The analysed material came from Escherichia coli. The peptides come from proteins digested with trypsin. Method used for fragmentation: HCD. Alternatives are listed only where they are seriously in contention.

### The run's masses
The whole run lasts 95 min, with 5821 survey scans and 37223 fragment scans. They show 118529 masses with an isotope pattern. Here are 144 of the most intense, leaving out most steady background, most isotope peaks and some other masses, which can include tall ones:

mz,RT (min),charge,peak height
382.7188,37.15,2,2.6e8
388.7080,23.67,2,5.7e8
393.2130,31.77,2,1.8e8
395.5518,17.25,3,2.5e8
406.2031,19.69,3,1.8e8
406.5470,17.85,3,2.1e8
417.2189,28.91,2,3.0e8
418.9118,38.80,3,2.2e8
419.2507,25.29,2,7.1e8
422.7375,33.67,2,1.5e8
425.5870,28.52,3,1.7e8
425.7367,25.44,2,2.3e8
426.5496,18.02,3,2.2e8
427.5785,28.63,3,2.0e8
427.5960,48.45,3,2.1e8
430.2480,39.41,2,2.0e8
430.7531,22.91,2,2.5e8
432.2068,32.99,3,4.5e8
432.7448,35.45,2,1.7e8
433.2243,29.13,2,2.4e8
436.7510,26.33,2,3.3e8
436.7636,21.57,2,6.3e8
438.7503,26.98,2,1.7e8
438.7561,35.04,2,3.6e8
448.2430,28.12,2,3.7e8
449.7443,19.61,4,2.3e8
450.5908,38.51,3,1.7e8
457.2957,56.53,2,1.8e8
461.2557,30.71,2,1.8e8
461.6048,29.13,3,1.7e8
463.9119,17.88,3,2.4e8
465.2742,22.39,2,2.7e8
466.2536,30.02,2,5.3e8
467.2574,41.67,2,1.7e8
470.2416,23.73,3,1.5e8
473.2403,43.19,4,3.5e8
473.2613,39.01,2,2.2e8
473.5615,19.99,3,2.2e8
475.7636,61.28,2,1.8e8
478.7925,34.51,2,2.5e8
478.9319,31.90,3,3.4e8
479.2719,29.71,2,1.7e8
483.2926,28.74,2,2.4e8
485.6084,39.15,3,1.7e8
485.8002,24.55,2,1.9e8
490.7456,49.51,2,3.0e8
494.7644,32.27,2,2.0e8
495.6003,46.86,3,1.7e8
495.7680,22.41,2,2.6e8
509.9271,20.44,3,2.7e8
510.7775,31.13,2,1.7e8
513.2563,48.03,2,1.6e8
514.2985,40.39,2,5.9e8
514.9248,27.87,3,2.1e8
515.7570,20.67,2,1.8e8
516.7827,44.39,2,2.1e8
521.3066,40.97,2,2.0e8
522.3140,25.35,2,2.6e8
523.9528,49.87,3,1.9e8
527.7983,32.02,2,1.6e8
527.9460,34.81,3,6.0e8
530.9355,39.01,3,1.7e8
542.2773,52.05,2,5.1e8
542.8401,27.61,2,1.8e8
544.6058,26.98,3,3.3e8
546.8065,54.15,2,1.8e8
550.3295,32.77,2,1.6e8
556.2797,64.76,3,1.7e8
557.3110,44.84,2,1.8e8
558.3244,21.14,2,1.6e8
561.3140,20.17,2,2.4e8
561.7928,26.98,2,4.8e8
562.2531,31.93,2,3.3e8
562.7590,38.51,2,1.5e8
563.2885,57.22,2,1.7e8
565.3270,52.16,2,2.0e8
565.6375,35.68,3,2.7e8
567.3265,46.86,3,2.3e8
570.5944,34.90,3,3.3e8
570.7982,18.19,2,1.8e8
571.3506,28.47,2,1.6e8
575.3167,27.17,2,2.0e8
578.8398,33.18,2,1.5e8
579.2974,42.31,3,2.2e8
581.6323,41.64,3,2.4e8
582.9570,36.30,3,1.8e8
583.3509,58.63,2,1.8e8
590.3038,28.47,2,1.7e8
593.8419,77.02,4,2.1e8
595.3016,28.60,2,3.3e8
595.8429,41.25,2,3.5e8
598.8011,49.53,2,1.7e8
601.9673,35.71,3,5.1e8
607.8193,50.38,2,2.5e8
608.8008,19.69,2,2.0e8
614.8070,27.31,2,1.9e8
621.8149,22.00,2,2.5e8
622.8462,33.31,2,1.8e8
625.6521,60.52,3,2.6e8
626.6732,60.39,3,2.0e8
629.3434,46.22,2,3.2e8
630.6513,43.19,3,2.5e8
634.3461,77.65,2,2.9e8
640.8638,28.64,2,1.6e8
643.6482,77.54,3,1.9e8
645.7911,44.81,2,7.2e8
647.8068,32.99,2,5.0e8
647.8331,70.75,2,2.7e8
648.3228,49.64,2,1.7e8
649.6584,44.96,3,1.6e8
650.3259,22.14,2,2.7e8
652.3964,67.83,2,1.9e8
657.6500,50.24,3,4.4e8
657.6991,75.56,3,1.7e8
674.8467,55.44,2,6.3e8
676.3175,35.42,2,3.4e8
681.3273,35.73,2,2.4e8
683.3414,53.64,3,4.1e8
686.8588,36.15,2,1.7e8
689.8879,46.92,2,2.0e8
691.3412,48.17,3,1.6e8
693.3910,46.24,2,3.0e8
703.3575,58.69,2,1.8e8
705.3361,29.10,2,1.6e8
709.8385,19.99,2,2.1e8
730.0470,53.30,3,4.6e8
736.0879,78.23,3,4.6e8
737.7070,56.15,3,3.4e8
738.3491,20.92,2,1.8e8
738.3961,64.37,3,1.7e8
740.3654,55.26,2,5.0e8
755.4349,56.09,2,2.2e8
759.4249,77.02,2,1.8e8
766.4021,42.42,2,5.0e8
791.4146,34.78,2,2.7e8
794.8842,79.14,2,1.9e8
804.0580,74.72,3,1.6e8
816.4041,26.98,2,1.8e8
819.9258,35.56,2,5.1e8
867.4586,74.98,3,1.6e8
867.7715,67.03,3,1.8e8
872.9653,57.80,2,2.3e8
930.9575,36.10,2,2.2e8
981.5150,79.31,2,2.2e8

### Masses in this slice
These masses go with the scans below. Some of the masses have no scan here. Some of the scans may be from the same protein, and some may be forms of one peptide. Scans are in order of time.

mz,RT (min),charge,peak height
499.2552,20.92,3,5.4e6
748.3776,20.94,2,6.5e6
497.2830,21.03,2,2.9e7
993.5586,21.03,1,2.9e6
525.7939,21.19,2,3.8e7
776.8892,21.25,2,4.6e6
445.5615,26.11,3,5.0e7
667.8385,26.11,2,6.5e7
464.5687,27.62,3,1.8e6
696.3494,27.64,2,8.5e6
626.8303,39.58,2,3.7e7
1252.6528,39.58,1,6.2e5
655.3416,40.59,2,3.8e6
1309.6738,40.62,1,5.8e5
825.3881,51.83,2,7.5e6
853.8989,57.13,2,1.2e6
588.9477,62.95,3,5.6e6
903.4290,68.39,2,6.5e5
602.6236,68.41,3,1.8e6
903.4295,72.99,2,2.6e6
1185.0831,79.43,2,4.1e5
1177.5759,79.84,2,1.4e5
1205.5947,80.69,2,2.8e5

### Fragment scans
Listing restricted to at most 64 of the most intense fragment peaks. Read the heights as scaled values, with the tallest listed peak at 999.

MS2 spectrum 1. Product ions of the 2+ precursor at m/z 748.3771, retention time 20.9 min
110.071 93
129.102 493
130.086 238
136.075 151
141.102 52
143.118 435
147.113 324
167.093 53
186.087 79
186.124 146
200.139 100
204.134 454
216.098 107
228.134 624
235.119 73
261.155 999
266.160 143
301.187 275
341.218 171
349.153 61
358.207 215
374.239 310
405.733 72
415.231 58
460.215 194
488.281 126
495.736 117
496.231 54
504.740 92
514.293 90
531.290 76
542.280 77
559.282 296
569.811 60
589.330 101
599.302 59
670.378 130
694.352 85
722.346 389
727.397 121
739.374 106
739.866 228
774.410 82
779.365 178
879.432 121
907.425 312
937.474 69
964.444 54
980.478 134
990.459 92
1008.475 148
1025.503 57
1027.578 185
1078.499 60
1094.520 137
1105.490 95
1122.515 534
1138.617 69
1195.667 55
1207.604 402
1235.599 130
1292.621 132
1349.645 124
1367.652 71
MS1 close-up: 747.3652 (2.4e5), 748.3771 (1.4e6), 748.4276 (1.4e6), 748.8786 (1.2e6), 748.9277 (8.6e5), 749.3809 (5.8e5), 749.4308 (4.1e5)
Interpretation: RSSEVYGQTNIGGK
ID confidence: 0.99
From: Glycerol kinase (glpK, P0A6F4)
Peak annotations:
- y3, 261.155
- internal NI, 228.134
- b10, 1122.515
- y1-H2O, 129.102
- y2, 204.134
- a11, 1207.604
- b6, 722.346
- y1, 147.113
- b8, 907.425
- y4, 374.239
- b5, 559.282
- y1-NH3, 130.086
- precursor-NH3++, 739.866
- b4, 460.215
- b7, 779.365
- immonium Y, 136.075
- b9, 1008.475
- y2-H2O, 186.124
- a10, 1094.520
- a9, 980.478
- b12, 1292.621
- b11, 1235.599
- y5, 488.281
- b13, 1349.645
- a8, 879.432
- b9-H2O++, 495.736
- internal TN, 216.098
- precursor-H2O++, 739.374
- y6, 589.330
- internal NI-CO, 200.139
- b10-NH3, 1105.490
- b9-H2O, 990.459
- b9++, 504.740
- a6, 694.352
- y8, 774.410
- internal GQ, 186.087
- a5, 531.290
- y9, 937.474
- internal YGQ, 349.153
- b9-NH3++, 496.231

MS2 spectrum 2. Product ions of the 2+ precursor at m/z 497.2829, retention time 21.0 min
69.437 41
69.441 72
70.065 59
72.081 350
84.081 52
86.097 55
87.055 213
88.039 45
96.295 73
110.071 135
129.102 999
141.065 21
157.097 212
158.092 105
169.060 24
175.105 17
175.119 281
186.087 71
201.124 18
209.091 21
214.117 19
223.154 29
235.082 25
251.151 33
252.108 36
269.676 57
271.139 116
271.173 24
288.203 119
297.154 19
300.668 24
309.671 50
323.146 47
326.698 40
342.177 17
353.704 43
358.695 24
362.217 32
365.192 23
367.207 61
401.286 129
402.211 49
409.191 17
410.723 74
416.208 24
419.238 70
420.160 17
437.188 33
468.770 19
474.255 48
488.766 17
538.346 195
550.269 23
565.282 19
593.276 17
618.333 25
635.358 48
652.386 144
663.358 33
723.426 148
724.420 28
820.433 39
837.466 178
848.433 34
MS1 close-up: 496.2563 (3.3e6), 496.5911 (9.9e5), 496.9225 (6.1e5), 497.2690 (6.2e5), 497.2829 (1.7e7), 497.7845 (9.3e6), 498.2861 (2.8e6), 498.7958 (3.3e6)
Interpretation: GVNANHIIR
ID confidence: 0.99
From: Glycerol kinase (glpK, P0A6F4)
Peak annotations:
- a2, 129.102
- immonium V, 72.081
- y1, 175.119
- immonium N, 87.055
- b2, 157.097
- y4, 538.346
- y7, 837.466
- y6, 723.426
- y5, 652.386
- immonium H, 110.071
- y3, 401.286
- y2, 288.203
- b3, 271.139
- y1-NH3, 158.092
- y7-NH3++, 410.723
- internal NA, 186.087
- y7++, 419.238
- y4++, 269.676
- immonium L/I, 86.097
- y5-NH3, 635.358
- internal ANH, 323.146
- y6-NH3++, 353.704
- y5++, 326.698
- y7-NH3, 820.433
- internal NH, 252.108
- internal HI, 251.151
- internal NANH, 437.188
- y6++, 362.217
- internal HI-CO, 223.154
- y2-NH3, 271.173
- internal NHI, 365.192
- internal VN, 214.117
- a6, 565.282
- y8++, 468.770
- b6, 593.276
- b4, 342.177
- precursor-NH3++, 488.766

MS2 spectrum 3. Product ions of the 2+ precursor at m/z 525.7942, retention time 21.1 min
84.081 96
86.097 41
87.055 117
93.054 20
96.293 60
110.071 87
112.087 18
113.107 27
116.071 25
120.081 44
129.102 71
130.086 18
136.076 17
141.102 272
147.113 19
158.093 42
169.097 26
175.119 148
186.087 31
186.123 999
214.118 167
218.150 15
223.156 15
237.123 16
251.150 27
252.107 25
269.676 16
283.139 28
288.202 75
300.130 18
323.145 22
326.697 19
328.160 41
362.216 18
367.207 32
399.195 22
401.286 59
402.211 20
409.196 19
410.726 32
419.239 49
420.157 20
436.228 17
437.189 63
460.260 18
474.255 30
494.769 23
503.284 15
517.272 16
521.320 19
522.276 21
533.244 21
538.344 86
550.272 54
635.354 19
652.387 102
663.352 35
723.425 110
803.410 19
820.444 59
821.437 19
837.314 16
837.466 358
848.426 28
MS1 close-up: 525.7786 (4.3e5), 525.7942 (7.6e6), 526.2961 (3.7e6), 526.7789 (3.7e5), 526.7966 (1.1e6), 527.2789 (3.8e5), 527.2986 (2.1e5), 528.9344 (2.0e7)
Relative to scan 2, this peptide measures about 57.02 Da heavier. Shared peaks include scan 2's y4, y4++, y5, y5++, y6, y6++, y7 and y7++. Shifted by that mass: scan 2's b2 to 214.118, b3 to 328.160, b4 to 399.195.
Interpretation: [+57.0215]-GVNANHIIR
ID confidence: 0.70
Runners-up: another sequence or form, probability 0.30
From: Glycerol kinase (glpK, P0A6F4), if the peptide is right
Peak annotations:
- a2, 186.123
- y7, 837.466
- b2, 214.118
- y1, 175.119
- a1, 87.055
- y6, 723.425
- y5, 652.387
- immonium H, 110.071
- y4, 538.344
- y2, 288.202
- internal NANH, 437.189
- y3, 401.286
- y7-NH3, 820.444
- y7++, 419.239
- y1-NH3, 158.093
- immonium L/I, 86.097
- b3, 328.160
- y7-NH3++, 410.726
- internal NA, 186.087
- internal HI, 251.150
- internal NH, 252.107
- internal ANH, 323.145
- b4, 399.195
- y4-NH3, 521.320
- y5-NH3, 635.354
- y5++, 326.697
- y6++, 362.216
- internal NAN, 300.130
- y8-NH3++, 460.260
- immonium R-NH3, 112.087
- internal ANHI, 436.228
- y4++, 269.676
- internal HI-CO, 223.156

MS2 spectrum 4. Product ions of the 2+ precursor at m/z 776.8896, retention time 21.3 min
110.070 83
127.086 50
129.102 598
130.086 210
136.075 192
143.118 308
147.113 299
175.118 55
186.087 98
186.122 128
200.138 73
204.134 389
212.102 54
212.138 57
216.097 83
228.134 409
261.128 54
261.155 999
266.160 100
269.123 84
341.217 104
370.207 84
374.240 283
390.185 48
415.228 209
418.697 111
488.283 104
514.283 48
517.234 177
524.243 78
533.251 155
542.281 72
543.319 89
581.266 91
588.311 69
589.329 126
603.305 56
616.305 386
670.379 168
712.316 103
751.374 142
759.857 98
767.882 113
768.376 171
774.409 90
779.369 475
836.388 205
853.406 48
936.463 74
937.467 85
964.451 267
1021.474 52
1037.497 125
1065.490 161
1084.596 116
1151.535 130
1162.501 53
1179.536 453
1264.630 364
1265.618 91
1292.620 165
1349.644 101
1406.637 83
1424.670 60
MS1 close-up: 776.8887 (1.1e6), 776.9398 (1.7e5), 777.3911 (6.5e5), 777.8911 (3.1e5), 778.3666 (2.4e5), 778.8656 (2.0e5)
Interpretation: [+57.0215]-RSSEVYGQTNIGGK
ID confidence: 0.45
Runners-up: RSSE[+57.0215]VYGQTNIGGK, probability 0.10; another sequence or form, probability 0.45
From: Glycerol kinase (glpK, P0A6F4), if the peptide is right
Peak annotations, taking the likeliest candidate:
- y3, 261.155
- y1-H2O, 129.102
- b6, 779.369
- b10, 1179.536
- internal NI, 228.134
- y2, 204.134
- b5, 616.305
- a11, 1264.630
- y1, 147.113
- y4, 374.240
- b8, 964.451
- y1-NH3, 130.086
- b7, 836.388
- immonium Y, 136.075
- b4, 517.234
- precursor-NH3++, 768.376
- b11, 1292.620
- b9, 1065.490
- b9++, 533.251
- a6, 751.374
- a10, 1151.535
- y2-H2O, 186.122
- y6, 589.329
- a9, 1037.497
- precursor-H2O++, 767.882
- b7++, 418.697
- y5, 488.283
- b12, 1349.644
- internal GQ, 186.087
- b10-H2O++, 581.266
- y8, 774.409
- y9, 937.467
- internal TN, 216.097
- b9-H2O++, 524.243
- internal NI-CO, 200.138
- a5, 588.311
- b10-NH3, 1162.501

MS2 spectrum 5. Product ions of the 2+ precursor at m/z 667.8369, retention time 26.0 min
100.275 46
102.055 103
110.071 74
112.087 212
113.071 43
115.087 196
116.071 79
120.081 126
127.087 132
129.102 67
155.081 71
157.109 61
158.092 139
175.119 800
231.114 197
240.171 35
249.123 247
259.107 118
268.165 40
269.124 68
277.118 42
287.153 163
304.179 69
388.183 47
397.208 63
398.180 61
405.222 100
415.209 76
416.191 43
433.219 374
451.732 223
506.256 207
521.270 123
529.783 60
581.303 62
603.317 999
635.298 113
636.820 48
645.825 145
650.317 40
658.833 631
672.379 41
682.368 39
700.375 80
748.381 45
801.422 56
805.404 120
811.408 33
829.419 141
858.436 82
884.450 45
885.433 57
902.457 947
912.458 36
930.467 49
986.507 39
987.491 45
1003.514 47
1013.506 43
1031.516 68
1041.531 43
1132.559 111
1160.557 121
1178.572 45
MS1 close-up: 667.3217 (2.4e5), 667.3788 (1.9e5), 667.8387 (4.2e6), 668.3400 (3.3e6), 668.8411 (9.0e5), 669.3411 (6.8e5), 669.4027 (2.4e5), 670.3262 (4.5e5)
Interpretation: EFRPGIETTER
ID confidence: 0.99
From: Glycerol kinase (glpK, P0A6F4)
Peak annotations:
- y10++, 603.317
- y8, 902.457
- y1, 175.119
- precursor-H2O++, 658.833
- b3, 433.219
- a2, 249.123
- y8++, 451.732
- immonium R-NH3, 112.087
- y4, 506.256
- b7, 829.419
- y1-NH3, 158.092
- internal PG-CO, 127.087
- immonium F, 120.081
- y9-NH3++, 521.270
- b10, 1160.557
- y7, 805.404
- b2-H2O, 259.107
- y5, 635.298
- a10, 1132.559
- a1, 102.055
- a3, 405.222
- b6, 700.375
- b7++, 415.209
- internal PG, 155.081
- b9, 1031.516
- internal PGIE, 397.208
- y1-H2O, 157.109
- y9++, 529.783
- y8-NH3, 885.433
- a7, 801.422
- b8, 930.467
- a9, 1003.514
- y3-NH3, 388.183
- y8-H2O, 884.450
- y6, 748.381
- b3-NH3, 416.191
- y9-NH3, 1041.531
- b9-H2O, 1013.506
- b2, 277.118
- a6, 672.379
- internal PGI, 268.165
- b6-H2O, 682.368
- b8-H2O, 912.458
- b7-H2O, 811.408

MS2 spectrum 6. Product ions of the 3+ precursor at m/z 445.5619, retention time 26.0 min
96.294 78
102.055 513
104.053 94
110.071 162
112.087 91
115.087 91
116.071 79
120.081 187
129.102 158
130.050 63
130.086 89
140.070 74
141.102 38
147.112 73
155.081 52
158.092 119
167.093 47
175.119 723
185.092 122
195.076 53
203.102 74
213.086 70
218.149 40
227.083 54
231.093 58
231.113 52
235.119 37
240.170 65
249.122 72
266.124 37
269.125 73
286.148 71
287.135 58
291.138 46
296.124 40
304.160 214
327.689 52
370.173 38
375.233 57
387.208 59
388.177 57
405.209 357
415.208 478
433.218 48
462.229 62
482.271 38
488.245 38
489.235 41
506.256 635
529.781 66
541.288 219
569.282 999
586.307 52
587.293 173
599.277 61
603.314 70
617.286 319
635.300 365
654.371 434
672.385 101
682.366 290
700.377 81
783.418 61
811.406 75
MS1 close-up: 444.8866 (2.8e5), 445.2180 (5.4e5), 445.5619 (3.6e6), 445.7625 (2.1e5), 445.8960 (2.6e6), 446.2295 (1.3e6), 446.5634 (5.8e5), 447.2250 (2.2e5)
The same neutral mass as scan 5, in a different charge state and at about the same time. The peaks in common include scan 5's b3, b6, y1, y4, y5, y9++ and y10++.
Interpretation: EFRPGIETTER
ID confidence: 0.99
From: Glycerol kinase (glpK, P0A6F4)
Peak annotations:
- b5-H2O, 569.282
- y1, 175.119
- y4, 506.256
- a1, 102.055
- y5, 635.300
- y3, 405.209
- y5-H2O, 617.286
- b6-H2O, 682.366
- y2, 304.160
- immonium F, 120.081
- b5, 587.293
- internal TT-H2O, 185.092
- y1-NH3, 158.092
- a6, 672.385
- immonium R-NH3, 112.087
- b6, 700.377
- b7-H2O, 811.406
- internal TT, 203.102
- a2, 249.122
- y2-H2O, 286.148
- y10++, 603.314
- y9++, 529.781
- y2-NH3, 287.135
- internal PG, 155.081
- b3, 433.218
- y4-NH3, 489.235
- y4-H2O, 488.245

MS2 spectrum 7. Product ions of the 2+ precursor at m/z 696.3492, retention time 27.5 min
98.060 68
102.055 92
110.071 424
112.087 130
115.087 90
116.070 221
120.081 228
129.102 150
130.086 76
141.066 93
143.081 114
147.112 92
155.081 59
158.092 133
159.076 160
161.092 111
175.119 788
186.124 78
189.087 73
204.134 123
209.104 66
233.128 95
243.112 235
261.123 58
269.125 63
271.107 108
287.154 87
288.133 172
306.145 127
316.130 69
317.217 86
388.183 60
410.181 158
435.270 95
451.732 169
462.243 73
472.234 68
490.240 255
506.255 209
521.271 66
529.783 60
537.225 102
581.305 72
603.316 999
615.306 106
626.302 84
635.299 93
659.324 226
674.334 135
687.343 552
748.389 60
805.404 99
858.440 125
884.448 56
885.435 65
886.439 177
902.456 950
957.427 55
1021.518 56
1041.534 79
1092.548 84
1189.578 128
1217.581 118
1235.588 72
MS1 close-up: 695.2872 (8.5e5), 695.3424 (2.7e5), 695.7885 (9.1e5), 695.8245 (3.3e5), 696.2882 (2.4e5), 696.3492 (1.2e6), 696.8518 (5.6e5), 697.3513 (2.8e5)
Compared with scan 6, this peptide measures about 57.02 Da heavier. The peaks in common include that scan's y1, y4, y5, y9++ and y10++. Moved by the same mass: that scan's b3 to 490.240.
Interpretation: [+57.0215]-EFRPGIETTER
ID confidence: 0.85
Runners-up: another sequence or form, probability 0.15
From: Glycerol kinase (glpK, P0A6F4)
Peak annotations:
- y10++, 603.316
- y8, 902.456
- y1, 175.119
- precursor-H2O++, 687.343
- b3, 490.240
- immonium F, 120.081
- y4, 506.255
- b7, 886.439
- y8++, 451.732
- a1, 159.076
- y1-NH3, 158.092
- immonium R-NH3, 112.087
- a10, 1189.578
- a2, 306.145
- a7, 858.440
- b10, 1217.581
- y7, 805.404
- y5, 635.299
- immonium E, 102.055
- b5-H2O, 626.302
- y9-NH3, 1041.534
- a3, 462.243
- b2-H2O, 316.130
- b3-H2O, 472.234
- y9-NH3++, 521.271
- y8-NH3, 885.435
- y9++, 529.783
- y6, 748.389
- y3-NH3, 388.183
- internal PG, 155.081
- y8-H2O, 884.448

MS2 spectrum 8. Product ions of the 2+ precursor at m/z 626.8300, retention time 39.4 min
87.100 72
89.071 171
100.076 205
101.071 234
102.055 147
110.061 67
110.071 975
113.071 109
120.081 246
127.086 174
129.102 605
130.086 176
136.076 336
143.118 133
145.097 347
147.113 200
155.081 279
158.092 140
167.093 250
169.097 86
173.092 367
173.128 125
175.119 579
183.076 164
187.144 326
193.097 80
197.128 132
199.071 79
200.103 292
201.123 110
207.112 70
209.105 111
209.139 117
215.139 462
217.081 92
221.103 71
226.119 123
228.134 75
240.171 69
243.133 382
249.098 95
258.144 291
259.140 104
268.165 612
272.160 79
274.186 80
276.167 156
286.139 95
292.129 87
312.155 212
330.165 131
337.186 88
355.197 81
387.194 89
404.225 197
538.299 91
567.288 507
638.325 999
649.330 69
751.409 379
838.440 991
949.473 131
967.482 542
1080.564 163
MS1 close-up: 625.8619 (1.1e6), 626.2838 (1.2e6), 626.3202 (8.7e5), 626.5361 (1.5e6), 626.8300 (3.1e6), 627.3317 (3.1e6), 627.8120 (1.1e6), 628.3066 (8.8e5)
Interpretation: ATLESIAYQTR
ID confidence: 0.99
From: Glycerol kinase (glpK, P0A6F4)
Peak annotations:
- y5, 638.325
- y7, 838.440
- b3-H2O, 268.165
- y1, 175.119
- y8, 967.482
- y4, 567.288
- internal TL, 215.139
- internal LE, 243.133
- y6, 751.409
- b2, 173.092
- a2, 145.097
- immonium Y, 136.076
- internal TL-CO, 187.144
- b2-H2O, 155.081
- immonium Q, 101.071
- internal LES-H2O, 312.155
- y3, 404.225
- y9, 1080.564
- y2, 276.167
- immonium E, 102.055
- y1-NH3, 158.092
- internal TL-H2O, 197.128
- internal LES, 330.165
- y8-H2O, 949.473
- internal SI-CO, 173.128
- internal SI, 201.123
- y2-NH3, 259.140
- internal ES, 217.081
- y3-NH3, 387.194
- internal YQ, 292.129
- internal SIA, 272.160
- internal ES-H2O, 199.071

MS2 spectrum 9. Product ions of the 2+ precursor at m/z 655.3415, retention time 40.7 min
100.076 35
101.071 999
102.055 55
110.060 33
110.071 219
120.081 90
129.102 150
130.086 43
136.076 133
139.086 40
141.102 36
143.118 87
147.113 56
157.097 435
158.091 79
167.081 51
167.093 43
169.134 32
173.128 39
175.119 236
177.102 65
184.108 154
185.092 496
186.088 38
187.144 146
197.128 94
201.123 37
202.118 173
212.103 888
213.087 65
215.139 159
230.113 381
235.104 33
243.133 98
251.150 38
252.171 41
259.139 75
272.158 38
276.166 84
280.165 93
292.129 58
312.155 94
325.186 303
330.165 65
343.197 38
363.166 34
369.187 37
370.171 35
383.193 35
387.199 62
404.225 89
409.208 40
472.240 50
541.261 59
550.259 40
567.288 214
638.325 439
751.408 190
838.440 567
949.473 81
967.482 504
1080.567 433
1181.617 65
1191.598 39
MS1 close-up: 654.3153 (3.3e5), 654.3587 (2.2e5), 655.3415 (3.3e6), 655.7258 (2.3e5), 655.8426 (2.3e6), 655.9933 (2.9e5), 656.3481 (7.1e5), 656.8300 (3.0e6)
Against scan 8, the neutral mass is about 57.02 Da heavier. Recurring here: that scan's y2, y3, y4, y5, y6, y7, y8 and y9. Moved by the same mass: scan 8's b2 to 230.113.
Interpretation: [+57.0215]-ATLESIAYQTR
ID confidence: 0.85
Runners-up: another sequence or form, probability 0.15
From: Glycerol kinase (glpK, P0A6F4)
Peak annotations:
- a1, 101.071
- b2-H2O, 212.103
- y7, 838.440
- y8, 967.482
- y5, 638.325
- y9, 1080.567
- b2, 230.113
- b3-H2O, 325.186
- y1, 175.119
- y4, 567.288
- y6, 751.408
- a2, 202.118
- internal TL, 215.139
- internal TL-CO, 187.144
- immonium Y, 136.076
- internal LE, 243.133
- internal LES-H2O, 312.155
- internal TL-H2O, 197.128
- y3, 404.225
- y2, 276.166
- y8-H2O, 949.473
- y1-NH3, 158.091
- y2-NH3, 259.139
- y10, 1181.617
- internal LES, 330.165
- y3-NH3, 387.199
- b5-H2O, 541.261
- internal YQ, 292.129
- immonium E, 102.055
- b4, 472.240
- y4-NH3, 550.259
- internal SI-CO, 173.128
- b3, 343.197
- internal SIA, 272.158
- internal SI, 201.123
- internal AYQ, 363.166

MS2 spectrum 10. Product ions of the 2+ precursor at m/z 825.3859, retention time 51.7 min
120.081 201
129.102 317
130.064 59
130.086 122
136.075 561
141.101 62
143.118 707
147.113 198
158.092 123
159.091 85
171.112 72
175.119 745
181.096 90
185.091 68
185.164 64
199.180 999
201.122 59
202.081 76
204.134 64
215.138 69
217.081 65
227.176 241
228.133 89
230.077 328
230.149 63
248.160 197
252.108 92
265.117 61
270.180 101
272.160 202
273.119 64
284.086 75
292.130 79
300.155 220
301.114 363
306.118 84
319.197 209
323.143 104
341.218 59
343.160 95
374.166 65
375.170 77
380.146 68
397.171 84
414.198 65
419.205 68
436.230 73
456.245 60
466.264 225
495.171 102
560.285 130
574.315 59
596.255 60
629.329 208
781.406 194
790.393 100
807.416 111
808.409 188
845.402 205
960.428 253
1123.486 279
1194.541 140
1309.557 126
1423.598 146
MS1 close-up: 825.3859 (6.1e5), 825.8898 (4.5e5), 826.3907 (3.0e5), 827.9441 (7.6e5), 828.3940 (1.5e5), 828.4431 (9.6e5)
Interpretation: LINDAYDSEYFATK
ID confidence: 0.99
From: Glycerol kinase (glpK, P0A6F4)
Peak annotations:
- a2, 199.180
- immonium Y, 136.075
- internal NDA, 301.114
- internal ND, 230.077
- y1-H2O, 129.102
- y9, 1123.486
- y8, 960.428
- b2, 227.176
- y4, 466.264
- y3, 319.197
- y5, 629.329
- y7, 845.402
- immonium F, 120.081
- y1, 147.113
- y2, 248.160
- y12, 1423.598
- y11, 1309.557
- y1-NH3, 130.086
- internal YDSE, 495.171
- internal IND, 343.160
- internal IN, 228.133
- internal ND-CO, 202.081
- internal SEY, 380.146
- internal SE, 217.081
- y7-H2O++, 414.198
- y2-H2O, 230.149
- b4, 456.245
- b3, 341.218

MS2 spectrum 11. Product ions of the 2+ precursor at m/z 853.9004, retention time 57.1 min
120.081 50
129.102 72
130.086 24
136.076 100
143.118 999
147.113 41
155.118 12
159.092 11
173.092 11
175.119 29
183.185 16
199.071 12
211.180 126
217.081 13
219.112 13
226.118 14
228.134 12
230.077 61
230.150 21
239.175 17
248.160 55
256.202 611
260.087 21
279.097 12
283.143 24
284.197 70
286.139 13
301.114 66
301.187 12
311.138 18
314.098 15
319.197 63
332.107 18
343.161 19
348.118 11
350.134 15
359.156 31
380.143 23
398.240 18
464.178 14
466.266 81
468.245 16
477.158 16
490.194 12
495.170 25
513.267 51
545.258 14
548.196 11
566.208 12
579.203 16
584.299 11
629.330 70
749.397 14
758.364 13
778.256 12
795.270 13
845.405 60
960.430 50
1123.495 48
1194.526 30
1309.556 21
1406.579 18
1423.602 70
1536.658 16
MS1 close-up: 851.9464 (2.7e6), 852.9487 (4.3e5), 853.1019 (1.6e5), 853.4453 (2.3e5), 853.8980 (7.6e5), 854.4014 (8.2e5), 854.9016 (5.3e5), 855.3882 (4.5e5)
Against scan 10, this peptide measures about 57.03 Da heavier. Shared peaks include scan 10's y3, y4, y5, y7, y8, y9, y11 and y12. Shifted by that mass: that scan's b2 to 284.197, b3 to 398.240, b4 to 513.267.
Interpretation: [+57.0215]-LINDAYDSEYFATK
ID confidence: 0.70
Runners-up: another sequence or form, probability 0.30
From: Glycerol kinase (glpK, P0A6F4), if the peptide is right
Peak annotations:
- a1, 143.118
- a2, 256.202
- immonium Y, 136.076
- y4, 466.266
- y1-H2O, 129.102
- b2, 284.197
- y5, 629.330
- y12, 1423.602
- internal NDA, 301.114
- y3, 319.197
- internal ND, 230.077
- y7, 845.405
- y2, 248.160
- b4, 513.267
- immonium F, 120.081
- y8, 960.430
- y9, 1123.495
- y1, 147.113
- y10, 1194.526
- internal YDSE, 495.170
- y1-NH3, 130.086
- internal YF-CO, 283.143
- internal SEY, 380.143
- y11, 1309.556
- y2-H2O, 230.150
- internal IND, 343.161
- b3, 398.240
- internal DSE, 332.107
- internal YF, 311.138
- y12-NH3, 1406.579
- internal DAY, 350.134
- internal DSE-H2O, 314.098
- internal NDAY, 464.178
- internal SE, 217.081
- internal FA, 219.112
- internal YD, 279.097
- y3-H2O, 301.187
- internal SE-H2O, 199.071
- internal IN, 228.134
- internal AT, 173.092
- b5, 584.299

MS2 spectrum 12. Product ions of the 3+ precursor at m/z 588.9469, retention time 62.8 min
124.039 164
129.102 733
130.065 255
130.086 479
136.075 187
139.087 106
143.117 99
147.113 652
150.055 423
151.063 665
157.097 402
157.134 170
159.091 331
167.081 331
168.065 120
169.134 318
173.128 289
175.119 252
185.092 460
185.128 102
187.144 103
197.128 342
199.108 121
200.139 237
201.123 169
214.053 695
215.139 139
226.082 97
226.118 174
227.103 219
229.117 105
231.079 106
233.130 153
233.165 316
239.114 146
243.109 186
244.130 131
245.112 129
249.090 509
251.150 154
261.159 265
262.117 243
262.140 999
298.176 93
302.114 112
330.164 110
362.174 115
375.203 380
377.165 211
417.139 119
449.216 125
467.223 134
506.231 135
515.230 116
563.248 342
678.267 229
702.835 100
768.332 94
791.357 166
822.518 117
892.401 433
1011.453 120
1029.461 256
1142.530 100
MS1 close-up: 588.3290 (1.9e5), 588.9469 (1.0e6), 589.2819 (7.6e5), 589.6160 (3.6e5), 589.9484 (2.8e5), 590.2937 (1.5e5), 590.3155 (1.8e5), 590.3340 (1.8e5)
Interpretation: TM[+15.9949]LFNIHTLDWDDK
ID confidence: 0.99
From: Glycerol kinase (glpK, P0A6F4)
Peak annotations:
- y2, 262.140
- y1-H2O, 129.102
- y1, 147.113
- b2, 249.090
- y1-NH3, 130.086
- b2-CH4SO, 185.092
- y7, 892.401
- internal LFN, 375.203
- y4, 563.248
- immonium W, 159.091
- y8, 1029.461
- y5, 678.267
- y3, 377.165
- y6, 791.357
- y8-H2O++, 506.231
- internal HTLD, 467.223
- y2-H2O, 244.130
- y2-NH3, 245.112
- y8-H2O, 1011.453
- internal DWD, 417.139
- y8++, 515.230
- b3, 362.174
- internal TLD, 330.164
- b2-H2O, 231.079
- b3-CH4SO, 298.176

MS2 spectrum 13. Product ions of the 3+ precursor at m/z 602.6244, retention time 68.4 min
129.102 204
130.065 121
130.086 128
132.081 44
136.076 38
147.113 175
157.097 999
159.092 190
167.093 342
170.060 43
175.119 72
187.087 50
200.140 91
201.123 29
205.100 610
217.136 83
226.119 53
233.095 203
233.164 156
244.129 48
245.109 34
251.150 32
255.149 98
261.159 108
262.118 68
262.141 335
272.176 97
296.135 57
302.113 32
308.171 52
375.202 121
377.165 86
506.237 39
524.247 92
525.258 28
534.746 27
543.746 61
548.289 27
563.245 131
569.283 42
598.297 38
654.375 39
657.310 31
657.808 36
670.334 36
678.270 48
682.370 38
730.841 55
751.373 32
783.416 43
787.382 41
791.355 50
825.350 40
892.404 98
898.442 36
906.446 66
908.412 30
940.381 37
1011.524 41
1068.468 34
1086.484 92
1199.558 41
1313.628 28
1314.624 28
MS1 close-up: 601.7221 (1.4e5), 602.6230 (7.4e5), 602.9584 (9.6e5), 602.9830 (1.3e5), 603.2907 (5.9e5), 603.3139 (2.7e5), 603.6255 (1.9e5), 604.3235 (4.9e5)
Relative to scan 12, this peptide measures about 41.03 Da heavier. Shared peaks include that scan's y1, y2, y3, y4, y5, y6 and y7.
Interpretation: TMLFNIH[+57.0215]TLDWDDK
ID confidence: 0.90
From: Glycerol kinase (glpK, P0A6F4)
Peak annotations:
- a2, 205.100
- y2, 262.141
- y1-H2O, 129.102
- b2, 233.095
- immonium W, 159.092
- y1, 147.113
- internal LF-CO, 233.164
- y4, 563.245
- y1-NH3, 130.086
- internal LFN, 375.202
- internal LF, 261.159
- y7, 892.404
- y8, 1086.484
- internal H[+57.0215]TLD, 524.247
- y3, 377.165
- internal FN, 262.118
- y8++, 543.746
- internal H[+57.0215]T, 296.135
- y11++, 730.841
- internal IH[+57.0215], 308.171
- y6, 791.355
- y5, 678.270
- y2-H2O, 244.129
- internal FNIH[+57.0215], 569.283
- y9, 1199.558
- y12++, 787.382
- y10++ 13C, 657.808
- y2-NH3, 245.109
- y8-H2O, 1068.468
- internal DW, 302.113
- y10++, 657.310
- y12+++, 525.258
- y10 13C, 1314.624
- y10, 1313.628
- y8-H2O++, 534.746

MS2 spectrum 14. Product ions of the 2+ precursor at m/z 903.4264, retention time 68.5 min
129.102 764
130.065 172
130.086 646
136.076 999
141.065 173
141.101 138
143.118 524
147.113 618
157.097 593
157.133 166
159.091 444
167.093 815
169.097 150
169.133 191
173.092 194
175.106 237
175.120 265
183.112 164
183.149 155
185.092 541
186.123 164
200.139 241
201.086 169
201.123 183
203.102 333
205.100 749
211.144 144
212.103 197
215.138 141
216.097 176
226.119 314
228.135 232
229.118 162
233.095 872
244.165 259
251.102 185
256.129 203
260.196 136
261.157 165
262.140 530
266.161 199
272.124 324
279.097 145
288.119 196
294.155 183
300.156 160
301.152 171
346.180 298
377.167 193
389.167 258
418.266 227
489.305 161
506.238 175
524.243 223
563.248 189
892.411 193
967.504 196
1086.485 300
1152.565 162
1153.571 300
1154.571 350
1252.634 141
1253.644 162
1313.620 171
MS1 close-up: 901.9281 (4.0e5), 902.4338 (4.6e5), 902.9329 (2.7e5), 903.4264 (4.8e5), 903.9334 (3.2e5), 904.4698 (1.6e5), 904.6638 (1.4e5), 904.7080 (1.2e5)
The same neutral mass as scan 13, in a different charge state and at about the same time. Shared peaks include that scan's b2, y1, y2, y3, y4, y7, y8 and y10.
Interpretation: TMLFNIH[+57.0215]TLDWDDK
ID confidence: 0.90
From: Glycerol kinase (glpK, P0A6F4)
Peak annotations:
- b2, 233.095
- y1-H2O, 129.102
- a2, 205.100
- y1-NH3, 130.086
- y1, 147.113
- y2, 262.140
- immonium W, 159.091
- y8, 1086.485
- b3, 346.180
- internal H[+57.0215]TLD, 524.243
- y3, 377.167
- y7, 892.411
- y4, 563.248
- y10, 1313.620

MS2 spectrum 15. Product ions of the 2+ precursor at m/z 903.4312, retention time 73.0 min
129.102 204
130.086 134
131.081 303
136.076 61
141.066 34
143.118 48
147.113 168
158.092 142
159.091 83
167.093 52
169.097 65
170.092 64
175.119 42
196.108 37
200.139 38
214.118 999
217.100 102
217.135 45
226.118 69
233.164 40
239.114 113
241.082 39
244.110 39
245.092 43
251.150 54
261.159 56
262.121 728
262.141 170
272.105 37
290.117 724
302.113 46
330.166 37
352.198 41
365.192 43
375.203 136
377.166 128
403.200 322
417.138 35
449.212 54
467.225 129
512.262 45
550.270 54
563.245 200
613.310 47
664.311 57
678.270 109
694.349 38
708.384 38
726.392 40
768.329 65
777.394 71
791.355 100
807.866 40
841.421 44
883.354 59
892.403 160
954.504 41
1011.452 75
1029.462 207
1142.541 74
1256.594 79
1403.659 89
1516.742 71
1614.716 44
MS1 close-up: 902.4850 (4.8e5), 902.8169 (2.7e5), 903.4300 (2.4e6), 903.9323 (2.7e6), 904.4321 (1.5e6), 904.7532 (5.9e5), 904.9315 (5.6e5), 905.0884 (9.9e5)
The same neutral mass as scan 13, in a different charge state, but 5 min later. A modification may sit on another residue here, which would move the fragments between the two sites. Recurring here: that scan's y1, y2, y3, y4, y5, y6 and y7.
Interpretation: [+57.0215]-TMLFNIHTLDWDDK
ID confidence: 0.75
Runners-up: another sequence or form, probability 0.25
From: Glycerol kinase (glpK, P0A6F4), if the peptide is right
Peak annotations:
- a2, 262.121
- b2, 290.117
- b3, 403.200
- a1, 131.081
- y8, 1029.462
- y1-H2O, 129.102
- y4, 563.245
- y2, 262.141
- y1, 147.113
- y7, 892.403
- a3, 375.203
- y1-NH3, 130.086
- internal HTLD, 467.225
- y3, 377.166
- internal HT, 239.114
- y5, 678.270
- y6, 791.355
- y11, 1403.659
- immonium W, 159.091
- y10, 1256.594
- y8-H2O, 1011.452
- y9, 1142.541
- y12, 1516.742
- b6, 777.394
- b5, 664.311
- internal LF, 261.159
- b4, 550.270
- internal IH, 251.150
- b10-H2O++, 613.310
- internal DW, 302.113
- internal FNIH, 512.262
- internal NIH, 365.192
- internal IHT, 352.198
- internal LF-CO, 233.164
- b2-H2O, 272.105
- internal TLD, 330.166
- internal DWD, 417.138

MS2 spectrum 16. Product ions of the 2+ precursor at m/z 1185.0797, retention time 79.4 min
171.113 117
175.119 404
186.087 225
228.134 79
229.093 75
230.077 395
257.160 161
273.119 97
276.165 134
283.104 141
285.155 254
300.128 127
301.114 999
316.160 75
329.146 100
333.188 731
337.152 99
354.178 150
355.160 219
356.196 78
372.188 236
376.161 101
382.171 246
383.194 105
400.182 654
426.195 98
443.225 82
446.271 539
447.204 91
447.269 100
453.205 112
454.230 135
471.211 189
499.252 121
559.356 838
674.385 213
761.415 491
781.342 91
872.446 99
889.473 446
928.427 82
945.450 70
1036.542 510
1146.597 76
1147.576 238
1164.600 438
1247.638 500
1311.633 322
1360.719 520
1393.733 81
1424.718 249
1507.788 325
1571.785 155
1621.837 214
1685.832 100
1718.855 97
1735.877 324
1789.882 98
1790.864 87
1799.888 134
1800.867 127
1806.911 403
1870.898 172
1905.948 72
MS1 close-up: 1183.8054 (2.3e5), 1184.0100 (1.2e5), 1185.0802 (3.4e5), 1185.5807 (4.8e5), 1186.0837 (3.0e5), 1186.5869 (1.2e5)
Interpretation: VDGGAVANNFLM[+15.9949]QFQSDILGTR
ID confidence: 0.99
From: Glycerol kinase (glpK, P0A6F4)
Peak annotations:
- internal DGGA, 301.114
- y5, 559.356
- y3, 333.188
- b5, 400.182
- y4, 446.271
- y12-CH4SO, 1360.719
- y9, 1036.542
- y11-CH4SO, 1247.638
- y7, 761.415
- y8, 889.473
- y10, 1164.600
- y1, 175.119
- y16-CH4SO, 1806.911
- internal DGG, 230.077
- y13-CH4SO, 1507.788
- y15-CH4SO, 1735.877
- y11, 1311.633
- internal VAN, 285.155
- y12, 1424.718
- b5-H2O, 382.171
- y10-NH3, 1147.576
- a5, 372.188
- internal AN, 186.087
- y14-CH4SO, 1621.837
- y6, 674.385
- y16, 1870.898
- y13, 1571.785
- y2, 276.165
- y15, 1799.888
- internal ANN, 300.128
- b6, 499.252
- internal AV, 171.113
- internal NNF, 376.161
- y14, 1685.832
- b4, 329.146
- y8-NH3, 872.446
- b9-NH3, 781.342
- internal GAV, 228.134
- y10-H2O, 1146.597
- y3-NH3, 316.160
- internal NN, 229.093
- b10, 945.450

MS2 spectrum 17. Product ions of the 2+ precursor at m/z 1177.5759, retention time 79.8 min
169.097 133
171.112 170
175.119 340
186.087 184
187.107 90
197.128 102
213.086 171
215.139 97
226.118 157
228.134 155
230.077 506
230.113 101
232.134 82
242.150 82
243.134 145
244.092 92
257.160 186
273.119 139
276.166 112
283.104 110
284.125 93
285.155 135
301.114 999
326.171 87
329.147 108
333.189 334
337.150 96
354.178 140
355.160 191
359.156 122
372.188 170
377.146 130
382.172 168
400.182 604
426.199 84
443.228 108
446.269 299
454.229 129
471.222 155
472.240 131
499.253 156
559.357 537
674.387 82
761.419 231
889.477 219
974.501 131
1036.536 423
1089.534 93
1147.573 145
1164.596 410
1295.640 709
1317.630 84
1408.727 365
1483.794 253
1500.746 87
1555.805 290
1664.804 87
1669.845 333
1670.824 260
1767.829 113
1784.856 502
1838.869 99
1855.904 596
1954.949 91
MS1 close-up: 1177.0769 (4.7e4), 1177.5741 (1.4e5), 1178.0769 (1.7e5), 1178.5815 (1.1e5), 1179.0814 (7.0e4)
Compared with scan 16, this peptide measures about 15.01 Da lighter. Recurring here: scan 16's y3, y4, y5, y6, y7, y8, y9 and y10. Shifted by that mass: scan 16's y14 to 1670.824, y15 to 1784.856, y16 to 1855.904.
Interpretation: VDGGAVANN[+0.9840]FLMQFQSDILGTR
ID confidence: 0.60
Runners-up: VDGGAVAN[+0.9840]NFLMQFQSDILGTR, probability 0.35
From: Glycerol kinase (glpK, P0A6F4)
Peak annotations, taking the likeliest candidate:
- internal ANN[+0.9840], 301.114
- y11, 1295.640
- b5, 400.182
- y16, 1855.904
- y5, 559.357
- internal NN[+0.9840], 230.077
- y15, 1784.856
- y9, 1036.536
- y10, 1164.596
- y12, 1408.727
- y1, 175.119
- y3, 333.189
- y4, 446.269
- y13, 1555.805
- y14, 1670.824
- y7, 761.419
- y8, 889.477
- internal AN, 186.087
- internal AV, 171.112
- a5, 372.188
- b5-H2O, 382.172
- b6, 499.253
- internal GAV, 228.134
- y10-NH3, 1147.573
- internal VAN, 285.155
- internal NN[+0.9840]F, 377.146
- y15-NH3, 1767.829
- y2, 276.166
- b4, 329.147
- y16-NH3, 1838.869
- y17, 1954.949
- a2, 187.107
- internal AVA, 242.150
- y6, 674.387

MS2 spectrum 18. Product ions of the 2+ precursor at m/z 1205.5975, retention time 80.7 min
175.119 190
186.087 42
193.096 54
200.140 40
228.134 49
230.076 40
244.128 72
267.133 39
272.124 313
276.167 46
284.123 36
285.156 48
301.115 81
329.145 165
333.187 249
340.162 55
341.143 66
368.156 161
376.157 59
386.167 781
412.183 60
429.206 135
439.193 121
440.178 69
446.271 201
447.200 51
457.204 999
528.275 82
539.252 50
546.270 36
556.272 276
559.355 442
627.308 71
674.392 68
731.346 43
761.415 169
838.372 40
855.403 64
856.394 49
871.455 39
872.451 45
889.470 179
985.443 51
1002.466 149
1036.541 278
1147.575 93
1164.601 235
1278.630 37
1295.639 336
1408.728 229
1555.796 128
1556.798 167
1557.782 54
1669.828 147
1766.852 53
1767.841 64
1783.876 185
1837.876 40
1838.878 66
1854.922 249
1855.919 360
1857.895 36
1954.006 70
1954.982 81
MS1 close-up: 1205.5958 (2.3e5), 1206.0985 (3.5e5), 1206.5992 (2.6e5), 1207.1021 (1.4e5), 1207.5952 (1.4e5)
Compared with scan 16, this peptide measures about 41.04 Da heavier. The peaks in common include that scan's y2, y3, y4, y5, y7, y8, y9 and y10.
Interpretation: [+57.0215]-VDGGAVANNFLMQFQSDILGTR
ID confidence: 0.65
Runners-up: another sequence or form, probability 0.35
From: Glycerol kinase (glpK, P0A6F4), if the peptide is right
Peak annotations:
- b5, 457.204
- b4, 386.167
- y5, 559.355
- y16 13C, 1855.919
- y11, 1295.639
- b2, 272.124
- y9, 1036.541
- b6, 556.272
- y3, 333.187
- y16, 1854.922
- y10, 1164.601
- y12, 1408.728
- y4, 446.271
- y1, 175.119
- y15, 1783.876
- y8, 889.470
- y7, 761.415
- y13 13C, 1556.798
- b3, 329.145
- b4-H2O, 368.156
- b10, 1002.466
- y14, 1669.828
- a5, 429.206
- y13, 1555.796
- b5-H2O, 439.193
- y10-NH3, 1147.575
- a6, 528.275
- internal DGGA, 301.115
- a2, 244.128
- b7, 627.308
- y16-NH3 13C, 1838.878
- y15-NH3 13C, 1767.841
- y15-NH3, 1766.852
- internal ANNF, 447.200
- b10-NH3, 985.443
- internal GAV, 228.134
- internal VAN, 285.156
- y2, 276.167
- y8-NH3, 872.451
- internal AN, 186.087
- internal DGG, 230.076
- b9-NH3, 838.372
- y16-NH3, 1837.876
- y8-H2O, 871.455

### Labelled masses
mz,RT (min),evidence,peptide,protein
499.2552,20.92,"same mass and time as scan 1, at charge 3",RSSEVYGQTNIGGK,glpK
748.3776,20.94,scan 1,RSSEVYGQTNIGGK,glpK
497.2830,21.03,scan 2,GVNANHIIR,glpK
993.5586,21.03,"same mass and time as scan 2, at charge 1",GVNANHIIR,glpK
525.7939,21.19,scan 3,[+57.0215]-GVNANHIIR (uncertain),"glpK, if the peptide is right"
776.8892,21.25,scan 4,[+57.0215]-RSSEVYGQTNIGGK (only a guess),"glpK, if the peptide is right"
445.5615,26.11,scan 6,EFRPGIETTER,glpK
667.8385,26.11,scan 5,EFRPGIETTER,glpK
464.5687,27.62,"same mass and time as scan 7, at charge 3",[+57.0215]-EFRPGIETTER,glpK
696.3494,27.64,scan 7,[+57.0215]-EFRPGIETTER,glpK
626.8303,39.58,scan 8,ATLESIAYQTR,glpK
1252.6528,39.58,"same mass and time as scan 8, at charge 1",ATLESIAYQTR,glpK
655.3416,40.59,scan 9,[+57.0215]-ATLESIAYQTR,glpK
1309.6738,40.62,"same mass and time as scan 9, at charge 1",[+57.0215]-ATLESIAYQTR,glpK
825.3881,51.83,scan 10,LINDAYDSEYFATK,glpK
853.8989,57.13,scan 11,[+57.0215]-LINDAYDSEYFATK (uncertain),"glpK, if the peptide is right"
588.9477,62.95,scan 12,TM[+15.9949]LFNIHTLDWDDK,glpK
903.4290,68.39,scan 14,TMLFNIH[+57.0215]TLDWDDK,glpK
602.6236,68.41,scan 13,TMLFNIH[+57.0215]TLDWDDK,glpK
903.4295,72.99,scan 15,[+57.0215]-TMLFNIHTLDWDDK (uncertain),"glpK, if the peptide is right"
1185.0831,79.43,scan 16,VDGGAVANNFLM[+15.9949]QFQSDILGTR,glpK
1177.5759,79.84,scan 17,VDGGAVANN[+0.9840]FLMQFQSDILGTR (site uncertain),glpK
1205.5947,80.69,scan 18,[+57.0215]-VDGGAVANNFLMQFQSDILGTR (uncertain),"glpK, if the peptide is right"

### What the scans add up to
- Scans 1, 2, 5, 6, 7, 8, 9, 10, 12, 13, 14, 16 and 17: 7 peptides of Glycerol kinase (glpK, P0A6F4). These scans cover residues 190-203, 220-233, 323-336, 371-390, 409-430 and 470-480 of its 502 residues. Scans 3, 4, 11, 15 and 18 may belong here too.